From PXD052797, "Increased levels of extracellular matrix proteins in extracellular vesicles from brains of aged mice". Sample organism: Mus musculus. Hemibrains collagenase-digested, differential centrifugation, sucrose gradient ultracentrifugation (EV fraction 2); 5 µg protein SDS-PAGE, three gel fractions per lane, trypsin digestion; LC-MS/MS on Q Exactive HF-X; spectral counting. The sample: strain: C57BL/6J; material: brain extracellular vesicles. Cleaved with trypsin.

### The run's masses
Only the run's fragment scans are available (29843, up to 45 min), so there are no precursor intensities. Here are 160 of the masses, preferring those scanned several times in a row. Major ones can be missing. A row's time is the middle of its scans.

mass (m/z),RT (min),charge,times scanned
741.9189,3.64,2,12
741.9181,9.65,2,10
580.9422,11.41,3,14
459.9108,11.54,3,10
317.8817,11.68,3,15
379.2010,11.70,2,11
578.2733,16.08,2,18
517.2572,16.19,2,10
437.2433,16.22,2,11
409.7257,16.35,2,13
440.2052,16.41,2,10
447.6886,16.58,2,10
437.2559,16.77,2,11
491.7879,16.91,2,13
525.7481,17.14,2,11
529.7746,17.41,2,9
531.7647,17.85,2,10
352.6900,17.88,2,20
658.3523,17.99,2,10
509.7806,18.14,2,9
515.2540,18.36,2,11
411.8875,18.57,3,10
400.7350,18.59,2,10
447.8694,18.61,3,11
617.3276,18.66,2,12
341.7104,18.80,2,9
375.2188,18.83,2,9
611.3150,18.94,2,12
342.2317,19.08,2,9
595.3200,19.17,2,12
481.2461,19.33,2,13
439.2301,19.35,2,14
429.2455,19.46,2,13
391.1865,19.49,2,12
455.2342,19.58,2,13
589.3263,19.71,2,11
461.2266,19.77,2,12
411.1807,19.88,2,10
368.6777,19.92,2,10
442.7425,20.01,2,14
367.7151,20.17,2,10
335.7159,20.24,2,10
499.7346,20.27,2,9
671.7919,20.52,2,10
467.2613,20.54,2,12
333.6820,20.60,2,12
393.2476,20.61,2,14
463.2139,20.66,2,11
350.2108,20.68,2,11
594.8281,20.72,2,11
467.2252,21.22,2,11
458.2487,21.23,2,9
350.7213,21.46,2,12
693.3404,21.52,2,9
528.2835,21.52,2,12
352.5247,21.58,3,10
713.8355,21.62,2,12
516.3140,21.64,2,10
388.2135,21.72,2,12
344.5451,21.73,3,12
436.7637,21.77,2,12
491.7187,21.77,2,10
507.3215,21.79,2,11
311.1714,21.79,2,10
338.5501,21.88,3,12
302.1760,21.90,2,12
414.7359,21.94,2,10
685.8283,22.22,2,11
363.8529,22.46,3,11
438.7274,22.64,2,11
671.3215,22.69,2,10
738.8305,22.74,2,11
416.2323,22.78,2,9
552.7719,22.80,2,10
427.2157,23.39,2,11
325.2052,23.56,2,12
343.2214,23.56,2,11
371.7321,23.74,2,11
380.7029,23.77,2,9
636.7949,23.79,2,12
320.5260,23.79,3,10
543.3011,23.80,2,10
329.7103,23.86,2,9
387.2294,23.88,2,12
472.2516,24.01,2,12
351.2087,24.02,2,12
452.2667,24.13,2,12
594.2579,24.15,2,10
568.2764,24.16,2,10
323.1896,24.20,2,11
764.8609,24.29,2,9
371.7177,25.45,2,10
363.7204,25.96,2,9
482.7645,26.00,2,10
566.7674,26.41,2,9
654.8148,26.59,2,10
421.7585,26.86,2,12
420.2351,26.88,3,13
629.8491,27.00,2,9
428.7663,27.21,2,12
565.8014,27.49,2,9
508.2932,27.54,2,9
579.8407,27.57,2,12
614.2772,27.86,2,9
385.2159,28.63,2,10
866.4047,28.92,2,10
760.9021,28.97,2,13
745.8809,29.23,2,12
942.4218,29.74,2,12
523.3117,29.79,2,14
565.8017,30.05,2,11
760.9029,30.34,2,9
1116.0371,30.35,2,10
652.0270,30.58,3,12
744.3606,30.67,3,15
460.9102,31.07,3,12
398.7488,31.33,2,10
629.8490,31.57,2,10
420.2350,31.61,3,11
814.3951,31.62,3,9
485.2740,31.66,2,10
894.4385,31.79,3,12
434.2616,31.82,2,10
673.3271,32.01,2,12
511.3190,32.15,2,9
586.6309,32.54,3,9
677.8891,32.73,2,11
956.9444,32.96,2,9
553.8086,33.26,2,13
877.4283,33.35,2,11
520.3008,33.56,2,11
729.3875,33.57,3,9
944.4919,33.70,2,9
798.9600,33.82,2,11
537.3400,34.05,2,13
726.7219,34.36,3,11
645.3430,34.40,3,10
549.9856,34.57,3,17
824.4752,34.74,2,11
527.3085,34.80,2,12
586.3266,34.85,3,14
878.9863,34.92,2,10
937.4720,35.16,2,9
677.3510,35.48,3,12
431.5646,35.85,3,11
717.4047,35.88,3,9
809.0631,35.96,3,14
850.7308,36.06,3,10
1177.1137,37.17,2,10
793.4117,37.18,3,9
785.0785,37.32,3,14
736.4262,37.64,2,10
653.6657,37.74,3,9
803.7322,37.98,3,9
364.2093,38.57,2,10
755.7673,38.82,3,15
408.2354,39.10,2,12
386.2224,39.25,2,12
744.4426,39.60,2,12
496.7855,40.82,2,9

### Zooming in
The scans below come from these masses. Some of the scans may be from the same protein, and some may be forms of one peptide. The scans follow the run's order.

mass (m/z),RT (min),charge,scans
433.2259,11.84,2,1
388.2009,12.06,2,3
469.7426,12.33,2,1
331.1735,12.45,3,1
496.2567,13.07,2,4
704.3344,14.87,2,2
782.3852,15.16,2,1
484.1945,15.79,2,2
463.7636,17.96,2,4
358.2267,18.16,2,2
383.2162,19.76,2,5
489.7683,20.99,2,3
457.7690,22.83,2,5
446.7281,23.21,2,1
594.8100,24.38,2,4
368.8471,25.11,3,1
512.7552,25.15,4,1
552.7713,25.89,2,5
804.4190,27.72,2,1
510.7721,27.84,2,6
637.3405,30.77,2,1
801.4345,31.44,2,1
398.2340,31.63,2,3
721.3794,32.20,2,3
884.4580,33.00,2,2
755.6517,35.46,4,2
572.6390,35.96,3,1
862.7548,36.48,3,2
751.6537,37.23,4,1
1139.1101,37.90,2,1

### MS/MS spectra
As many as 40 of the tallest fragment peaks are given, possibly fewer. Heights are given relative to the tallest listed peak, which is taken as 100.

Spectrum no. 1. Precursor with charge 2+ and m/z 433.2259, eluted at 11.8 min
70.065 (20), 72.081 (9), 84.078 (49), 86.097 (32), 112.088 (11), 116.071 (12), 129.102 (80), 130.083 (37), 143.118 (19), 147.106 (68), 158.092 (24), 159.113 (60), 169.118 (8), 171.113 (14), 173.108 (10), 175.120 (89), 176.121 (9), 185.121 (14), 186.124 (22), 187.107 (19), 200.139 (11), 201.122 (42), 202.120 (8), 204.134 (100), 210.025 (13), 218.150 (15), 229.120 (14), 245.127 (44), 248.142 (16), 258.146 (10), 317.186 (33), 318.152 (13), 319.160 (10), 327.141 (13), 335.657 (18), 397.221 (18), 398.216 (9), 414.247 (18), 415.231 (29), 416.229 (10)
Interpretation: SVKDAM[+15.9949]AK 90%
Source protein: Reticulon-4 (Rtn4, Q99P72)
Fragment matches:
* 72.081 = immonium V
* 129.102 = y1-18
* 159.113 = a2
* 187.107 = b2
* 200.139 = y2-18
* 201.122 = y2-17
* 218.150 = y2

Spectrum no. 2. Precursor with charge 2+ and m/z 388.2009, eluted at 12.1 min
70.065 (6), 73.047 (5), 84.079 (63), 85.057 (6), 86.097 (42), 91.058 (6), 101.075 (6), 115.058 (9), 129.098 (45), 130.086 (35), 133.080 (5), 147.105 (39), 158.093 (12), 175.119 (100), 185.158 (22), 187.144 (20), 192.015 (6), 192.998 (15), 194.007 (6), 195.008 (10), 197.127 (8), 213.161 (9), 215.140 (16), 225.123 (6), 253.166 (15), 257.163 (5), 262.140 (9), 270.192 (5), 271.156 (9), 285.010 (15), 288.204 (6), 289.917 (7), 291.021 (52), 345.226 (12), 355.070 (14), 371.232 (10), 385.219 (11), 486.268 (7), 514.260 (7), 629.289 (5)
Interpretation: SGVEDLR 80% or something else 20%
Source protein: EH domain-binding protein 1 (Ehbp1, Q69ZW3), if the peptide is right
Fragment matches:
* 86.097 = immonium L/I
* 158.093 = y1-17
* 175.119 = y1
* 270.192 = y2-18
* 288.204 = y2
* 385.219 = y3-18
* 514.260 = y4-18

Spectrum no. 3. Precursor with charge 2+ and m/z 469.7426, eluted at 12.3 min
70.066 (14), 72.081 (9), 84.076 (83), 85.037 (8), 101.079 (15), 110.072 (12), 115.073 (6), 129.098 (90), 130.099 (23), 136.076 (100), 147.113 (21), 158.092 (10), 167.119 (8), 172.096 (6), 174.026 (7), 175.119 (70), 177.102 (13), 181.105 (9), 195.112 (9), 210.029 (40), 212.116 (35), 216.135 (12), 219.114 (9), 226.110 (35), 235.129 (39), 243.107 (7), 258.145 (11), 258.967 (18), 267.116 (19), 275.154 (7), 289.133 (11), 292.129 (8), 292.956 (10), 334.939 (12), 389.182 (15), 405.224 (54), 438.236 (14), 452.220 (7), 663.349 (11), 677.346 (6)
Interpretation: KM[+15.9949]PQYQK 95%
Source protein: Syntaxin-binding protein 1 (Stxbp1, O08599) (or a close relative)
Fragment matches:
* 70.066 = immonium P
* 136.076 = immonium Y
* 147.113 = y1
* 258.145 = y2-17
* 438.236 = y3
* 663.349 = y5

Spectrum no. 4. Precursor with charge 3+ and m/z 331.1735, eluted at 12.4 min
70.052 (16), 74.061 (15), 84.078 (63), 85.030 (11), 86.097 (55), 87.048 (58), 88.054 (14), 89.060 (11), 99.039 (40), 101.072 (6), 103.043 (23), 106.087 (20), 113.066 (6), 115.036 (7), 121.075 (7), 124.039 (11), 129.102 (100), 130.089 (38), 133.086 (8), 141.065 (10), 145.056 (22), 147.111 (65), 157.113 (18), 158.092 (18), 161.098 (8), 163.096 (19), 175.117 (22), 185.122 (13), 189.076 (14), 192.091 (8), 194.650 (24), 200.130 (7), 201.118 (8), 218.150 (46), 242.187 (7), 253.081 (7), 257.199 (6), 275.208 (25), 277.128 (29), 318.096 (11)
Interpretation: NATSDDIKK 90%
Source protein: DnaJ homolog subfamily C member 5 (Dnajc5, P60904)
Fragment matches:
* 74.061 = y1(2+)
* 86.097 = immonium L/I
* 129.102 = y1-18
* 147.111 = y1
* 158.092 = a2
* 194.650 = y3(2+)
* 257.199 = y2-18
* 275.208 = y2
* 318.096 = internal SDD

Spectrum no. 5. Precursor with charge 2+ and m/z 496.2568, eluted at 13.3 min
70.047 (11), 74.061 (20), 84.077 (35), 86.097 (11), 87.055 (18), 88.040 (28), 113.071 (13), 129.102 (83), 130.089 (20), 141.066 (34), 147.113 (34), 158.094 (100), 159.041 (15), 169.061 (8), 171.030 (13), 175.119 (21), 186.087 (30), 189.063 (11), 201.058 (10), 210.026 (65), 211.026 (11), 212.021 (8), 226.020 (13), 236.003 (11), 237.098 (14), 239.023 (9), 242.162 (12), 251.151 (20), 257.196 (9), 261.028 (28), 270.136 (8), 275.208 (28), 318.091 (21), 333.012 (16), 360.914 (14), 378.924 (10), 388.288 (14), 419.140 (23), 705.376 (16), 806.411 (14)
Interpretation: NATSDDIKK 99%
Source protein: DnaJ homolog subfamily C member 5 (Dnajc5, P60904)
Fragment matches:
* 74.061 = immonium T
* 86.097 = immonium L/I
* 87.055 = a1
* 88.040 = immonium D
* 129.102 = y1-18
* 130.089 = y1-17
* 147.113 = y1
* 158.094 = a2
* 169.061 = b2-17
* 186.087 = b2
* 257.196 = y2-18
* 275.208 = y2
* 318.091 = internal SDD
* 388.288 = y3
* 419.140 = internal TSDD
* 705.376 = y6
* 806.411 = y7

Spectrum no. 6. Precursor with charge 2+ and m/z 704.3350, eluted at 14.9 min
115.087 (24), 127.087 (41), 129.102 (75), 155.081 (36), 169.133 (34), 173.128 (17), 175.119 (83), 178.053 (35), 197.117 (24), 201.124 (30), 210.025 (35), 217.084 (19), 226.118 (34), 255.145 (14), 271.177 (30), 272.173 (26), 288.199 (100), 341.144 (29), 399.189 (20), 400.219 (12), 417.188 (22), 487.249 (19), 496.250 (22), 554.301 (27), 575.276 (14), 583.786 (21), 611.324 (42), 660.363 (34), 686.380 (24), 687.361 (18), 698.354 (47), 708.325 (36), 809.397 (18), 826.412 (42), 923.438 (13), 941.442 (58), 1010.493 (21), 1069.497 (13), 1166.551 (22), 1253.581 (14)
Interpretation: GPSPQDQSGPGGAPR 99%
Source protein: Putative lipid scramblase CLPTM1 (Clptm1, Q8VBZ3)
Fragment matches:
* 127.087 = a2
* 155.081 = b2
* 175.119 = y1
* 226.118 = internal PQ
* 255.145 = y2-17
* 272.173 = y2
* 341.144 = internal PQD
* 554.301 = y6
* 583.786 = y12(2+)
* 611.324 = y7
* 698.354 = y8
* 809.397 = y9-17
* 826.412 = y9
* 923.438 = y10-18
* 941.442 = y10
* 1069.497 = y11
* 1166.551 = y12
* 1253.581 = y13

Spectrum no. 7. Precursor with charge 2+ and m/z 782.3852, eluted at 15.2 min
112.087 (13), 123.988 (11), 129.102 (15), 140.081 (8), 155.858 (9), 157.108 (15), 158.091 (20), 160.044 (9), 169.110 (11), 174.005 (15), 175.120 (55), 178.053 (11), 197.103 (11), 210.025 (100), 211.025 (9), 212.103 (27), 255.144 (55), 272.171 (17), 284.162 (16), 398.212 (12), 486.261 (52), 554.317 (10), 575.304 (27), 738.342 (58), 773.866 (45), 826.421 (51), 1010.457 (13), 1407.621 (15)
Against scan 6, the neutral mass is about 156.10 Da heavier. The peaks in common include that scan's y1, y2 and y9.
Interpretation: RGPSPQDQSGPGGAPR 90%
Source protein: Putative lipid scramblase CLPTM1 (Clptm1, Q8VBZ3)
Fragment matches:
* 112.087 = immonium R-17
* 157.108 = y1-18
* 158.091 = y1-17
* 175.120 = y1
* 197.103 = b2-17
* 212.103 = internal GPG
* 255.144 = y2-17
* 272.171 = y2
* 398.212 = b4
* 738.342 = b7
* 773.866 = precursor-17(2+)
* 826.421 = y9
* 1010.457 = b10

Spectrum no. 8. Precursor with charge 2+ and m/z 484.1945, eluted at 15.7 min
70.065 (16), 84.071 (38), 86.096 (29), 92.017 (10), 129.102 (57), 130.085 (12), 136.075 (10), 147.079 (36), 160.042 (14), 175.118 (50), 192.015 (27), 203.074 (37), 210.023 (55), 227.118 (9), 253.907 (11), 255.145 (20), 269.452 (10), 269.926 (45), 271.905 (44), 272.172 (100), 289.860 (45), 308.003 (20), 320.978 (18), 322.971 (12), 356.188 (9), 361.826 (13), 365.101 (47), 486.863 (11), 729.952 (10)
Interpretation: no confident match

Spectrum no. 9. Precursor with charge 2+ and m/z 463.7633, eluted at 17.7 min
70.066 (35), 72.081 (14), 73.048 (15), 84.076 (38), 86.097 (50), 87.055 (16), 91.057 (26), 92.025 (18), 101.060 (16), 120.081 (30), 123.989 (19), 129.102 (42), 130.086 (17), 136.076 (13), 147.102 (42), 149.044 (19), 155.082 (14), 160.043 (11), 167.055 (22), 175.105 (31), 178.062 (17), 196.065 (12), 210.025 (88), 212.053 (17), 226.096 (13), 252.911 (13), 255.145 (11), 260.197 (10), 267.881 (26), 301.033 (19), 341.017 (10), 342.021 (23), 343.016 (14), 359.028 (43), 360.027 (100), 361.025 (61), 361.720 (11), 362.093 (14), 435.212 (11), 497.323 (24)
Interpretation: FGPGAPKPR 90%
Source protein: Cholesterol 24-hydroxylase (Cyp46a1, Q9WVK8)
Fragment matches:
* 70.066 = immonium P
* 120.081 = immonium F
* 255.145 = y2-17
* 361.720 = y7(2+)
* 497.323 = y4

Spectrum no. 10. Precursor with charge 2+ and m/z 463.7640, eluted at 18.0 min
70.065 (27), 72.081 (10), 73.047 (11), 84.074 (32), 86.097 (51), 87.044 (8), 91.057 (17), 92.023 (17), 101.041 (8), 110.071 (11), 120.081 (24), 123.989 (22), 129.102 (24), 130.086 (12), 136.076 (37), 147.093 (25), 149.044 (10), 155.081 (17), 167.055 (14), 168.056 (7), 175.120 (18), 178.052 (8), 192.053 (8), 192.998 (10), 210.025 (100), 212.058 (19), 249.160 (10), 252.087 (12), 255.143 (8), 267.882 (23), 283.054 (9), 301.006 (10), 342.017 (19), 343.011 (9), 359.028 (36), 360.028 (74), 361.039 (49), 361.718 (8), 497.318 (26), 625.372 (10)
Interpretation: FGPGAPKPR 98%
Source protein: Cholesterol 24-hydroxylase (Cyp46a1, Q9WVK8)
Fragment matches:
* 70.065 = immonium P
* 120.081 = immonium F
* 175.120 = y1
* 249.160 = y4(2+)
* 255.143 = y2-17
* 361.718 = y7(2+)
* 497.318 = y4
* 625.372 = y6

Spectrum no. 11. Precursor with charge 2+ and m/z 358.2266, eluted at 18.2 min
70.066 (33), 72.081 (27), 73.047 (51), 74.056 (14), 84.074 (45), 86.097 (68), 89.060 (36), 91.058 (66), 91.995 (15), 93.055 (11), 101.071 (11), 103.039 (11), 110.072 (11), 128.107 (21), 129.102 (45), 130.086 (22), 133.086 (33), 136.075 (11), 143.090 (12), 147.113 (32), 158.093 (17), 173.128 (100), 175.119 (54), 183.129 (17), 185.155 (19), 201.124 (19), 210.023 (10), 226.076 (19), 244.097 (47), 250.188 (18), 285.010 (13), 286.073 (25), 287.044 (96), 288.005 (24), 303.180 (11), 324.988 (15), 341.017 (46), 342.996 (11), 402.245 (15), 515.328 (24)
Interpretation: TVLVGAR 95%
Source protein: BTB/POZ domain-containing protein 17 (Btbd17, Q9DB72)
Fragment matches:
* 72.081 = immonium V
* 86.097 = immonium L/I
* 158.093 = y1-17
* 173.128 = a2
* 175.119 = y1
* 201.124 = b2
* 303.180 = y3
* 402.245 = y4
* 515.328 = y5

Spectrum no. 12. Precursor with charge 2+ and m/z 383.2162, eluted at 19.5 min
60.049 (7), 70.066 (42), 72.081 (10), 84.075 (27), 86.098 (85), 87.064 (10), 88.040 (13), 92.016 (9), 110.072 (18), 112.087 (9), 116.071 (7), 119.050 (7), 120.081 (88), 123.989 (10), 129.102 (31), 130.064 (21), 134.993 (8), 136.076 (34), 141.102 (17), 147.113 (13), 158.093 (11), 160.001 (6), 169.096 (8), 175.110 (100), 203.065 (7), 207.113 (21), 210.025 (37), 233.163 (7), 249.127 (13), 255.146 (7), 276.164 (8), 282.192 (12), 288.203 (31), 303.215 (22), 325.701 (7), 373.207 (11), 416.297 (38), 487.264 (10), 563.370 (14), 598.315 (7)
Interpretation: not identified

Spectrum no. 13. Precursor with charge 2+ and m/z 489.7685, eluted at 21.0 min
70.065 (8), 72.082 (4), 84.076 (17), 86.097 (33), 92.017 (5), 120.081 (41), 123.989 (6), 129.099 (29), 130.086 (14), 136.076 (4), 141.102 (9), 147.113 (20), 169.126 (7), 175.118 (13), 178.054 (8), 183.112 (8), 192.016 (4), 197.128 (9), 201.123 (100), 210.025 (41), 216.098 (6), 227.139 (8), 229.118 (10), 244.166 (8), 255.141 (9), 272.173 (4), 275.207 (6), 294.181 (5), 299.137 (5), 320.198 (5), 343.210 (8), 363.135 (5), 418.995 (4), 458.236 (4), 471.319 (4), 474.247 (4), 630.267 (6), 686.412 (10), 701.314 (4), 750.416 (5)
Interpretation: DLSQM[+15.9949]LKK 90%
Source protein: Syntaxin-binding protein 1 (Stxbp1, O08599)
Fragment matches:
* 86.097 = immonium L/I
* 130.086 = y1-17
* 147.113 = y1
* 201.123 = a2
* 229.118 = b2
* 275.207 = y2
* 363.135 = internal SQM[+15.9949]
* 750.416 = y6

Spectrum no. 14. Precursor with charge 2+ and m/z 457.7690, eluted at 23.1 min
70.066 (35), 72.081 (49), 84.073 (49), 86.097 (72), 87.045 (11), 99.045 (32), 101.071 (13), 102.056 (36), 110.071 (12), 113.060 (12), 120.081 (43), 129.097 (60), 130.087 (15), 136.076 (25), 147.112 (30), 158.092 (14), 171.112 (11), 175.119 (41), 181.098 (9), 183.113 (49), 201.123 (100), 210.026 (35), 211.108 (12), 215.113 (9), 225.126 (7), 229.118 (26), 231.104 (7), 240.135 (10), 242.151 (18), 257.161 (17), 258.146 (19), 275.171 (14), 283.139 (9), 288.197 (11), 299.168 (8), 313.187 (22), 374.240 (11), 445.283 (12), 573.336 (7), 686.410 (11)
Interpretation: DLLAQVQK 99%
Source protein: Clusterin-associated protein 1 (Cluap1, Q8R3P7)
Fragment matches:
* 72.081 = immonium V
* 86.097 = immonium L/I
* 101.071 = immonium Q
* 130.087 = y1-17
* 147.112 = y1
* 201.123 = a2
* 211.108 = b2-18
* 229.118 = b2
* 257.161 = y2-18
* 258.146 = y2-17
* 275.171 = y2
* 313.187 = internal LAQ
* 374.240 = y3
* 573.336 = y5

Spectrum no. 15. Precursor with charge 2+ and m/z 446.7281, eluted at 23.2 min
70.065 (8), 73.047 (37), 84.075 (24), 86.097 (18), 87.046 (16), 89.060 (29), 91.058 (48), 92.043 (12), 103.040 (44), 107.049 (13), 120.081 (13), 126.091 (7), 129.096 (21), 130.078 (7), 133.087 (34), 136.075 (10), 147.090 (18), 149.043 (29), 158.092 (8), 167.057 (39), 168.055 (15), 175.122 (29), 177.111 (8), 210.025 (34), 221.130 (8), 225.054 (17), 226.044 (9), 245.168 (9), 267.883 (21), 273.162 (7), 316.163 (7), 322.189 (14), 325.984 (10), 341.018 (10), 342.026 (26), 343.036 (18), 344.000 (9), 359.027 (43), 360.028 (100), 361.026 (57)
Interpretation: not identified

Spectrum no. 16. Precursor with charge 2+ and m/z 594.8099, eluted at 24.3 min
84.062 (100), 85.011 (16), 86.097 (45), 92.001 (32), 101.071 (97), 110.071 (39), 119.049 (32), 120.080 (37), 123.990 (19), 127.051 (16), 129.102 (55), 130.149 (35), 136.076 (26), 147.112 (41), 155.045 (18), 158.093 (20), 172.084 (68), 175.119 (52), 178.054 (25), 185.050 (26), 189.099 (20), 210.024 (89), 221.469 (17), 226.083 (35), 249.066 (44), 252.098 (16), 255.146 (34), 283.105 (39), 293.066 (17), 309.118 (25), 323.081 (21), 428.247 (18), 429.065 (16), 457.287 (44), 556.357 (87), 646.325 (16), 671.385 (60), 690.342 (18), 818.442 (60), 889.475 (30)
Interpretation: GNQAFDVGRPK 98%
Source protein: Cation-independent mannose-6-phosphate receptor (Igf2r, Q07113)
Fragment matches:
* 101.071 = immonium Q
* 120.080 = immonium F
* 129.102 = y1-18
* 147.112 = y1
* 155.045 = b2-17
* 283.105 = b3-17
* 457.287 = y4
* 556.357 = y5
* 671.385 = y6
* 818.442 = y7
* 889.475 = y8

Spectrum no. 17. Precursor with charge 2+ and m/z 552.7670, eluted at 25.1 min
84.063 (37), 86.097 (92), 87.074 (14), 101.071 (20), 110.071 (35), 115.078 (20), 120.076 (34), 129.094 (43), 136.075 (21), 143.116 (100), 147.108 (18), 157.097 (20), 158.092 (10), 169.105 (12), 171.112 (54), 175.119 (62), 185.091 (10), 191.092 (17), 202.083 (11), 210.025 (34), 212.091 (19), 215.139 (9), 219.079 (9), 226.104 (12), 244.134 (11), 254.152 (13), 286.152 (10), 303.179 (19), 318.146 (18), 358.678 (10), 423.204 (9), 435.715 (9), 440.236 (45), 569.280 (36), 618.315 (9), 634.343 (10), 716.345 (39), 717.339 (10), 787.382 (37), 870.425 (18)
Interpretation: GLM[+15.9949]AFEHQR 99%
Source protein: Neutral alpha-glucosidase AB (Ganab, Q8BHN3)
Fragment matches:
* 86.097 = immonium L/I
* 101.071 = immonium Q
* 110.071 = immonium H
* 143.116 = a2
* 158.092 = y1-17
* 171.112 = b2
* 175.119 = y1
* 219.079 = internal M[+15.9949]A
* 254.152 = b3-64
* 286.152 = y2-17
* 303.179 = y2
* 318.146 = b3
* 358.678 = y5(2+)
* 423.204 = y3-17
* 440.236 = y3
* 569.280 = y4
* 716.345 = y5
* 787.382 = y6
* 870.425 = y7-64

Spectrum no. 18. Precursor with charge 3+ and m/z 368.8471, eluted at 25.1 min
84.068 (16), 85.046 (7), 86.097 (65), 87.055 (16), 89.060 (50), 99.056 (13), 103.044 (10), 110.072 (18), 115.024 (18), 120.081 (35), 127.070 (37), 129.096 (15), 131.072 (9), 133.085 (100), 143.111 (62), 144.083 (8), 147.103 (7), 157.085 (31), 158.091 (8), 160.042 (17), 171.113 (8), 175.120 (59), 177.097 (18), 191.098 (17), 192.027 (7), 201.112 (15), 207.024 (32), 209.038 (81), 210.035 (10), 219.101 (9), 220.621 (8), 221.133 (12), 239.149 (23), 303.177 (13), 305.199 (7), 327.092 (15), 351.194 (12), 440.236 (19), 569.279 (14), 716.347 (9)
The same neutral mass as scan 17, at another charge and at about the same time. The peaks in common include that scan's b2, y1, y2, y3, y4 and y5.
Interpretation: GLM[+15.9949]AFEHQR 99%
Source protein: Neutral alpha-glucosidase AB (Ganab, Q8BHN3)
Fragment matches:
* 86.097 = immonium L/I
* 110.072 = immonium H
* 120.081 = immonium F
* 158.091 = y1-17
* 171.113 = b2
* 175.120 = y1
* 220.621 = y3(2+)
* 303.177 = y2
* 440.236 = y3
* 569.279 = y4
* 716.347 = y5

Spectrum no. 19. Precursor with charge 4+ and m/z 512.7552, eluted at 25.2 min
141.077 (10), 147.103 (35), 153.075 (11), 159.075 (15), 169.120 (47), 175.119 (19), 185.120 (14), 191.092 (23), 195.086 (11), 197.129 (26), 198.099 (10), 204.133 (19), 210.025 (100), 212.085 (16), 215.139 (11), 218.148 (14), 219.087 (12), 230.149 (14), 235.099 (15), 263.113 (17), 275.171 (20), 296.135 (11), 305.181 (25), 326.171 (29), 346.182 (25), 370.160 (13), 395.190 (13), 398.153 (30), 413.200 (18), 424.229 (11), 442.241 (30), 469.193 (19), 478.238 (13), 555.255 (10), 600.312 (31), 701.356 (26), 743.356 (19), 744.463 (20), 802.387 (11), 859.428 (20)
Interpretation: TKPVESM[+15.9949]LEGTGTTSAHGTK 90%
Source protein: Solute carrier family 7 member 14 (Slc7a14, Q8BXR1)
Fragment matches:
* 230.149 = b2
* 296.135 = internal SAH
* 305.181 = y3
* 326.171 = internal PVE
* 395.190 = b7(2+)
* 413.200 = internal PVES
* 424.229 = y4-18
* 442.241 = y4
* 600.312 = y6
* 701.356 = y7
* 859.428 = y9

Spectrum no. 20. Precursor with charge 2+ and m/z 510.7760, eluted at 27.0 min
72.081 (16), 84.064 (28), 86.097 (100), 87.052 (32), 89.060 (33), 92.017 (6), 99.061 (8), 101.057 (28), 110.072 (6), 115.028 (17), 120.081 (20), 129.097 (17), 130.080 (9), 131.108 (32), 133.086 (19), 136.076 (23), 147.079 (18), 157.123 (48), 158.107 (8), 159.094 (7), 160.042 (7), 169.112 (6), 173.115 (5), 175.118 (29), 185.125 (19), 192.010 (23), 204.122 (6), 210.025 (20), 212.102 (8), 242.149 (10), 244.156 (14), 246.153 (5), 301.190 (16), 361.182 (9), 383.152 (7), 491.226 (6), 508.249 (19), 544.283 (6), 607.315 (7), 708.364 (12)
Interpretation: ALQTVFGER 99%
Source protein: Cholesterol 24-hydroxylase (Cyp46a1, Q9WVK8)
Fragment matches:
* 72.081 = immonium V
* 86.097 = immonium L/I
* 120.081 = immonium F
* 175.118 = y1
* 185.125 = b2
* 361.182 = y3
* 491.226 = y4-17
* 508.249 = y4
* 607.315 = y5
* 708.364 = y6

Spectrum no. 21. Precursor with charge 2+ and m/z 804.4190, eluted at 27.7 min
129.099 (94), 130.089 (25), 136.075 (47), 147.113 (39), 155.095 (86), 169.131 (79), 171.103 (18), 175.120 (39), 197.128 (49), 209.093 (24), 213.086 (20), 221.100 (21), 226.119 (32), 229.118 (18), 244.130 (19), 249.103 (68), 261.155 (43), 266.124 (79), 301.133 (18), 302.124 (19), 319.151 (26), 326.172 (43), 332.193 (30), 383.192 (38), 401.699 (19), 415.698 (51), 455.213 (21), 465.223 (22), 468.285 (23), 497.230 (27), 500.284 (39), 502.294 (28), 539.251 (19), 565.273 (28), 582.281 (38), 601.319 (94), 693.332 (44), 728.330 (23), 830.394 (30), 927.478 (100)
Interpretation: HQAQIDHYLGLANK 99%
Source protein: Reticulon-4 (Rtn4, Q99P72)
Fragment matches:
* 136.075 = immonium Y
* 147.113 = y1
* 244.130 = y2-17
* 261.155 = y2
* 266.124 = b2
* 319.151 = b3-18
* 332.193 = y3
* 415.698 = b7(2+)
* 465.223 = b4
* 497.230 = b8(2+)
* 502.294 = y5
* 582.281 = b10(2+)
* 693.332 = b6
* 830.394 = b7

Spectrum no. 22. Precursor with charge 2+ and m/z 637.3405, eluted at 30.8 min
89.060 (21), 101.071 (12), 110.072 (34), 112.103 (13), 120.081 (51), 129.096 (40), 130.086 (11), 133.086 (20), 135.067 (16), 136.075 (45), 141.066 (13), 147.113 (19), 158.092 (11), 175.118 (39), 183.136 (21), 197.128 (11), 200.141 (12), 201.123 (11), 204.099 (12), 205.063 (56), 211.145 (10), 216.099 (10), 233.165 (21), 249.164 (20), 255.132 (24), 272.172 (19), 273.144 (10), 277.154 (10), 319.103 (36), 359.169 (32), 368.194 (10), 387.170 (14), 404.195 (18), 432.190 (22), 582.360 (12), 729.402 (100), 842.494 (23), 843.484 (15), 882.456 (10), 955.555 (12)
Interpretation: M[+15.9949]GNIIPFNVPR 99%
Source protein: unspecific monooxygenase (Cyp2j9, Q9CRQ9)
Fragment matches:
* 120.081 = immonium F
* 141.066 = b2-64
* 158.092 = y1-17
* 175.118 = y1
* 197.128 = internal VP
* 205.063 = b2
* 211.145 = internal IP
* 272.172 = y2
* 319.103 = b3
* 359.169 = internal PFN
* 368.194 = b4-64
* 404.195 = a4
* 432.190 = b4
* 729.402 = y6
* 842.494 = y7

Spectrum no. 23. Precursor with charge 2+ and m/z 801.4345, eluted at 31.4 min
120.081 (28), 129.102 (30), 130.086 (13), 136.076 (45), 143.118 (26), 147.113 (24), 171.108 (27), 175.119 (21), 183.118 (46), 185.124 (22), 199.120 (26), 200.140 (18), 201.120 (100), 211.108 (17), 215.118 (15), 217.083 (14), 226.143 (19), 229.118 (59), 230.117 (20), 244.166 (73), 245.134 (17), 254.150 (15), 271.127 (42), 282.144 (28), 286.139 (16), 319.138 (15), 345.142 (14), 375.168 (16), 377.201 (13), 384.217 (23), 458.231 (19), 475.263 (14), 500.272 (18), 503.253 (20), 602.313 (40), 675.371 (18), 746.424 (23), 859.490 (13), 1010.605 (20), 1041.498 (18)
Interpretation: EVAVDTQLAGFNLPK 99%
Source protein: unspecific monooxygenase (Cyp2j9, Q9CRQ9)
Fragment matches:
* 120.081 = immonium F
* 129.102 = y1-18
* 130.086 = y1-17
* 147.113 = y1
* 201.120 = a2
* 211.108 = b2-18
* 217.083 = internal DT
* 229.118 = b2
* 244.166 = y2
* 282.144 = b3-18
* 286.139 = internal AVD
* 319.138 = internal GFN
* 345.142 = internal DTQ
* 602.313 = y11(2+)
* 675.371 = y6
* 746.424 = y7
* 859.490 = y8

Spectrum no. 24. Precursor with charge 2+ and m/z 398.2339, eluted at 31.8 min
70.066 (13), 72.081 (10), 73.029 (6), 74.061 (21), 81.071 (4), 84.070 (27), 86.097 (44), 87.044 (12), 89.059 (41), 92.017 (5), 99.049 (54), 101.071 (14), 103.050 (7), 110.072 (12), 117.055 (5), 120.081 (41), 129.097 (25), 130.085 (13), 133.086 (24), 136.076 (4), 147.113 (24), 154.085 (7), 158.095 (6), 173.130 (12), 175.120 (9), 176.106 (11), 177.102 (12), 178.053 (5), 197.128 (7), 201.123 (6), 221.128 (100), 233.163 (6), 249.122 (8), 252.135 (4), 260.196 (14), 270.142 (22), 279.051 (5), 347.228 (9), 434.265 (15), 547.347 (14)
Interpretation: TFLSSLK 99%
Source protein: CKLF-like MARVEL transmembrane domain-containing protein 5 (Cmtm5, Q9D6G9)
Fragment matches:
* 74.061 = a1
* 86.097 = immonium L/I
* 120.081 = immonium F
* 130.085 = y1-17
* 147.113 = y1
* 173.130 = internal LS-28
* 201.123 = internal LS
* 221.128 = a2
* 249.122 = b2
* 260.196 = y2
* 347.228 = y3
* 434.265 = y4
* 547.347 = y5

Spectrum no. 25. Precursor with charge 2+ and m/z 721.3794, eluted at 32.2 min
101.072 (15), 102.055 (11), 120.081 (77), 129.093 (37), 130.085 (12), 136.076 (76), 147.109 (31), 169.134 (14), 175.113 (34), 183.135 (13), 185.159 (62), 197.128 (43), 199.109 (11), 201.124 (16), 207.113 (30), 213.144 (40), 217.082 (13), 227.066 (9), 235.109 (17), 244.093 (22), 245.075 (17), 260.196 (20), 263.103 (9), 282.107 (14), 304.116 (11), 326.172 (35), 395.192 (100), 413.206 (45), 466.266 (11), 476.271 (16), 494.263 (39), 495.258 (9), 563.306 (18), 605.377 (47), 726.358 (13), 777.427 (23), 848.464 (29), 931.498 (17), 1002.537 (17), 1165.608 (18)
Interpretation: VIYAM[+15.9949]AGDGLLFR 90%
Source protein: Solute carrier family 7 member 14 (Slc7a14, Q8BXR1)
Fragment matches:
* 120.081 = immonium F
* 136.076 = immonium Y
* 244.093 = internal AGD
* 605.377 = y5
* 777.427 = y7
* 848.464 = y8
* 931.498 = y9-64
* 1002.537 = y10-64
* 1165.608 = y11-64

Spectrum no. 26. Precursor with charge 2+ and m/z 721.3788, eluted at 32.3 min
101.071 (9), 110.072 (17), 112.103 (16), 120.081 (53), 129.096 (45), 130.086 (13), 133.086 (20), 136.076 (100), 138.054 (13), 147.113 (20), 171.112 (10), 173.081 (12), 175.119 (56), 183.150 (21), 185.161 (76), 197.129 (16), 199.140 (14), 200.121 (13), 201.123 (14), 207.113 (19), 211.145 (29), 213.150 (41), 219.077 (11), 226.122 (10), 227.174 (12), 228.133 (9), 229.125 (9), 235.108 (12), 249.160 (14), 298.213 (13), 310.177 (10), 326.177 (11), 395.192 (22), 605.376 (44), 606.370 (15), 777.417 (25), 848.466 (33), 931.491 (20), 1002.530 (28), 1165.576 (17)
Same precursor as scan 25 and at about the same time. The peaks in common include that scan's y5, y7 and y8.
Interpretation: VIYAM[+15.9949]AGDGLLFR 90%
Source protein: Solute carrier family 7 member 14 (Slc7a14, Q8BXR1)
Fragment matches:
* 120.081 = immonium F
* 136.076 = immonium Y
* 175.119 = y1
* 605.376 = y5
* 777.417 = y7
* 848.466 = y8
* 1002.530 = y10-64

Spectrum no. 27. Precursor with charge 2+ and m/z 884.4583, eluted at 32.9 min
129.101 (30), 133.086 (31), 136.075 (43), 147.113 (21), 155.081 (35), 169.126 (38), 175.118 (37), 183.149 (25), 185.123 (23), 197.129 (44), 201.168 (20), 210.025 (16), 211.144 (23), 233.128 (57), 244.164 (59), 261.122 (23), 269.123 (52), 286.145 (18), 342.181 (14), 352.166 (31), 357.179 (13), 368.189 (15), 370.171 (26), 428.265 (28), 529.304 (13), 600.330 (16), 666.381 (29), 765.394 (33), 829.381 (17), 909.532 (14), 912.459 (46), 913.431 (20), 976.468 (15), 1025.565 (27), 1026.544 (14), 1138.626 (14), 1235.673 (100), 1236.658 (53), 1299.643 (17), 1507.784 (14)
Interpretation: VPGNTPLLFSTYVM[+15.9949]GR 75% or FGPYYTEPVIAGLDPK as its M+1 isotope 10% or something else 15%
Another sequence also explains some of the peaks.
Source protein: Cholesterol 24-hydroxylase (Cyp46a1, Q9WVK8), if the peptide is right
Fragment matches (first sequence):
* 136.075 = immonium Y
* 175.118 = y1
* 197.129 = b2
* 368.189 = b4
* 829.381 = y7
* 976.468 = y8
* 1026.544 = b10
* 1235.673 = y11-64
* 1299.643 = y11
* 1507.784 = y14-64

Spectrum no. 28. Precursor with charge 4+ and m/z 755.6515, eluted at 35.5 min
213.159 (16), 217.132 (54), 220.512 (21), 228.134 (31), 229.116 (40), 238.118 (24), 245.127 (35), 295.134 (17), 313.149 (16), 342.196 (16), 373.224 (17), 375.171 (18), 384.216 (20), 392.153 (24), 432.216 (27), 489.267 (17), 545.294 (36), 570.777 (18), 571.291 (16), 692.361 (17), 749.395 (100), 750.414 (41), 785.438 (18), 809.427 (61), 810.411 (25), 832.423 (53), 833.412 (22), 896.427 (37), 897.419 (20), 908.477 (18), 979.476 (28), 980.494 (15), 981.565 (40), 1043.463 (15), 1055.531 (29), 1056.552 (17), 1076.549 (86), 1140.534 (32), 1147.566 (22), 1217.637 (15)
Interpretation: LPFKPTTPVIM[+15.9949]VGPGTGVAPFM[+15.9949]GFIQER 90%
Source protein: NADPH--cytochrome P450 reductase (Por, P37040)
Fragment matches:
* 228.134 = internal GVA
* 313.149 = internal GPGT
* 384.216 = b7-18(2+)
* 432.216 = y3
* 545.294 = y4
* 570.777 = y9(2+)
* 692.361 = y5
* 749.395 = y6
* 785.438 = b7
* 832.423 = y7-64
* 896.427 = y7
* 981.565 = b9
* 1140.534 = y9

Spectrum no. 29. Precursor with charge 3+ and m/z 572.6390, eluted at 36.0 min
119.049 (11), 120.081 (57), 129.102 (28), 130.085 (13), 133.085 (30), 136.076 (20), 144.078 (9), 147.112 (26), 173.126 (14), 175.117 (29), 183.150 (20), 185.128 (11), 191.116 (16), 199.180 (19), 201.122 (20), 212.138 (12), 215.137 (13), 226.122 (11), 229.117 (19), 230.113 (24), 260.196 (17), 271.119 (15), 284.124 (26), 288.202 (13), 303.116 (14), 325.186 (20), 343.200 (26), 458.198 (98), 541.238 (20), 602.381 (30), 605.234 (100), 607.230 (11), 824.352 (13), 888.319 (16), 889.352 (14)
Interpretation: RGEDM[+15.9949]PADILTQILK 90%
Source protein: Cholesterol 24-hydroxylase (Cyp46a1, Q9WVK8)
Fragment matches:
* 129.102 = y1-18
* 130.085 = y1-17
* 147.112 = y1
* 260.196 = y2
* 284.124 = internal PAD
* 303.116 = b5(2+)
* 458.198 = b4
* 602.381 = y5
* 605.234 = b5
* 824.352 = b8-64

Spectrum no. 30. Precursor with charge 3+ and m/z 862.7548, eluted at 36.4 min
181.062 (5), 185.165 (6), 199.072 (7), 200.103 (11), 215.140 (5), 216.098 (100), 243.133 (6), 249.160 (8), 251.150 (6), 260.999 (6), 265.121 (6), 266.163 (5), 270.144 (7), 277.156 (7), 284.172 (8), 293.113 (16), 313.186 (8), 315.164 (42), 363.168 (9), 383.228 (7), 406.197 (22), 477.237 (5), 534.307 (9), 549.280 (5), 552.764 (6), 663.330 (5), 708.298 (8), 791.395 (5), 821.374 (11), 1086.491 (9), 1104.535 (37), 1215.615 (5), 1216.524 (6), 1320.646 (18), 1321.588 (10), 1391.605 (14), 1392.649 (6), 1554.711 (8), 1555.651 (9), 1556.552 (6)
Interpretation: TNVLYELAQYASEPSEQEHLHK 90%
Source protein: NADPH--cytochrome P450 reductase (Por, P37040)
Fragment matches:
* 199.072 = b2-17
* 200.103 = internal AQ
* 216.098 = b2
* 243.133 = internal EL
* 251.150 = internal HL
* 284.172 = y2
* 293.113 = internal YE
* 313.186 = internal LAQ
* 315.164 = b3
* 406.197 = internal LYE
* 534.307 = y4
* 552.764 = y9(2+)
* 1086.491 = b19-18(2+)
* 1104.535 = y9
* 1554.711 = y13

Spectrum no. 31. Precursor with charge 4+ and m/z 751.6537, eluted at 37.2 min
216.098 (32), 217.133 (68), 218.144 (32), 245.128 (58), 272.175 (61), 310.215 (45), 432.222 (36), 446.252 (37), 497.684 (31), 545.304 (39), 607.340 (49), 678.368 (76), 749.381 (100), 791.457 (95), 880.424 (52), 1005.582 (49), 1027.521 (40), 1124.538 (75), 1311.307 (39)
Relative to scan 28, this peptide measures about 15.99 Da lighter. The peaks in common include scan 28's y3, y4 and y6. Moved by the same mass: scan 28's y7 to 880.424, y9 to 1124.538.
Interpretation: LPFKPTTPVIM[+15.9949]VGPGTGVAPFMGFIQER 60% or something else 40%
Source protein: NADPH--cytochrome P450 reductase (Por, P37040), if the peptide is right
Fragment matches:
* 216.098 = internal GTG
* 432.222 = y3
* 545.304 = y4
* 749.381 = y6
* 880.424 = y7
* 1027.521 = y8
* 1124.538 = y9

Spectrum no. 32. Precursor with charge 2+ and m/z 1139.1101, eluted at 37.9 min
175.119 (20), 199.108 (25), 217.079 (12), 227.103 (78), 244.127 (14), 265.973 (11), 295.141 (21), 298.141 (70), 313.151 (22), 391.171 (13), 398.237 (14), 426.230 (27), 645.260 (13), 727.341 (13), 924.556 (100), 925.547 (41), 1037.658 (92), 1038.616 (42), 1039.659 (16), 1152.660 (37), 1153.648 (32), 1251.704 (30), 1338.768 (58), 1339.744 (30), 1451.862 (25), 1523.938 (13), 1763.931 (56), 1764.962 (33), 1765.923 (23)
Interpretation: SEPEAPGSALSVDLPGLLGQLAR 90%
Source protein: Extended synaptotagmin-2 (Esyt2, Q3TZZ7)
Fragment matches:
* 175.119 = y1
* 217.079 = b2
* 298.141 = internal PEA
* 313.151 = internal APGS
* 426.230 = internal PGSAL
* 924.556 = y9
* 1037.658 = y10
* 1152.660 = y11
* 1338.768 = y13
* 1451.862 = y14

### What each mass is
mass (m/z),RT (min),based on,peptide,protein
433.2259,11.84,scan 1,SVKDAM[+15.9949]AK,Rtn4
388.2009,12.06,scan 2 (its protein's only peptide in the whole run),SGVEDLR (uncertain),"Ehbp1, if the peptide is right (rests on one peptide)"
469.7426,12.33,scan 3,KM[+15.9949]PQYQK,Stxbp1 (or a close relative)
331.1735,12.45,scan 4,NATSDDIKK,Dnajc5
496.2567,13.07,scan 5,NATSDDIKK,Dnajc5
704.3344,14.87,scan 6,GPSPQDQSGPGGAPR,Clptm1
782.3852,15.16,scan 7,RGPSPQDQSGPGGAPR,Clptm1
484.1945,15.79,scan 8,unlabelled,-
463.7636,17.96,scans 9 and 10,FGPGAPKPR,Cyp46a1
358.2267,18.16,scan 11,TVLVGAR,Btbd17
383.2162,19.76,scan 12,unlabelled,-
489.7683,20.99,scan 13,DLSQM[+15.9949]LKK,Stxbp1
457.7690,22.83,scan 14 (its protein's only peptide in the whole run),DLLAQVQK,Cluap1 (rests on one peptide)
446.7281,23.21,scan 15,unlabelled,-
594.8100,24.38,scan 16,GNQAFDVGRPK,Igf2r
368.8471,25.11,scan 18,GLM[+15.9949]AFEHQR,Ganab
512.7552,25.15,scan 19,TKPVESM[+15.9949]LEGTGTTSAHGTK,Slc7a14
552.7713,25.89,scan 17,GLM[+15.9949]AFEHQR,Ganab
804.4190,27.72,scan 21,HQAQIDHYLGLANK,Rtn4
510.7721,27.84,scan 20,ALQTVFGER,Cyp46a1
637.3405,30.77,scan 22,M[+15.9949]GNIIPFNVPR,Cyp2j9
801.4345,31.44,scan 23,EVAVDTQLAGFNLPK,Cyp2j9
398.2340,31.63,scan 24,TFLSSLK,Cmtm5
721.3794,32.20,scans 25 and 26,VIYAM[+15.9949]AGDGLLFR,Slc7a14
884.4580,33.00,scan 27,VPGNTPLLFSTYVM[+15.9949]GR (uncertain),"Cyp46a1, if the peptide is right"
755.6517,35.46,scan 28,LPFKPTTPVIM[+15.9949]VGPGTGVAPFM[+15.9949]GFIQER,Por
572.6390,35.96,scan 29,RGEDM[+15.9949]PADILTQILK,Cyp46a1
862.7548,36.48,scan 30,TNVLYELAQYASEPSEQEHLHK,Por
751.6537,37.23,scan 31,LPFKPTTPVIM[+15.9949]VGPGTGVAPFMGFIQER (uncertain),"Por, if the peptide is right"
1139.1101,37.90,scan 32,SEPEAPGSALSVDLPGLLGQLAR,Esyt2

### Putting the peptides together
- Scans 1 and 21: 2 peptides of Reticulon-4 (Rtn4, Q99P72). These scans cover residues 1128-1149 of its 1162 residues.
- Scans 3 and 13: 2 peptides of Syntaxin-binding protein 1 (Stxbp1, O08599). These scans cover residues 326-339 of its 594 residues. 1 of the peptides could also come from a close relative.
- Scans 6 and 7: 2 peptides of Putative lipid scramblase CLPTM1 (Clptm1, Q8VBZ3). These scans cover residues 75-90 of its 664 residues.
- Scans 9, 10, 20 and 29: 3 peptides of Cholesterol 24-hydroxylase (Cyp46a1, Q9WVK8). These scans cover residues 111-119, 267-281 and 416-424 of its 500 residues. Scan 27 may belong here too.
- Scans 19, 25 and 26: 2 peptides of Solute carrier family 7 member 14 (Slc7a14, Q8BXR1). These scans cover residues 29-48 and 360-372 of its 771 residues.
- Scans 22 and 23: 2 peptides of unspecific monooxygenase (Cyp2j9, Q9CRQ9). These scans cover residues 399-424 of its 529 residues.
- Scans 28 and 30: 2 peptides of NADPH--cytochrome P450 reductase (Por, P37040). These scans cover residues 383-404 and 520-547 of its 678 residues. Scan 31 may belong here too.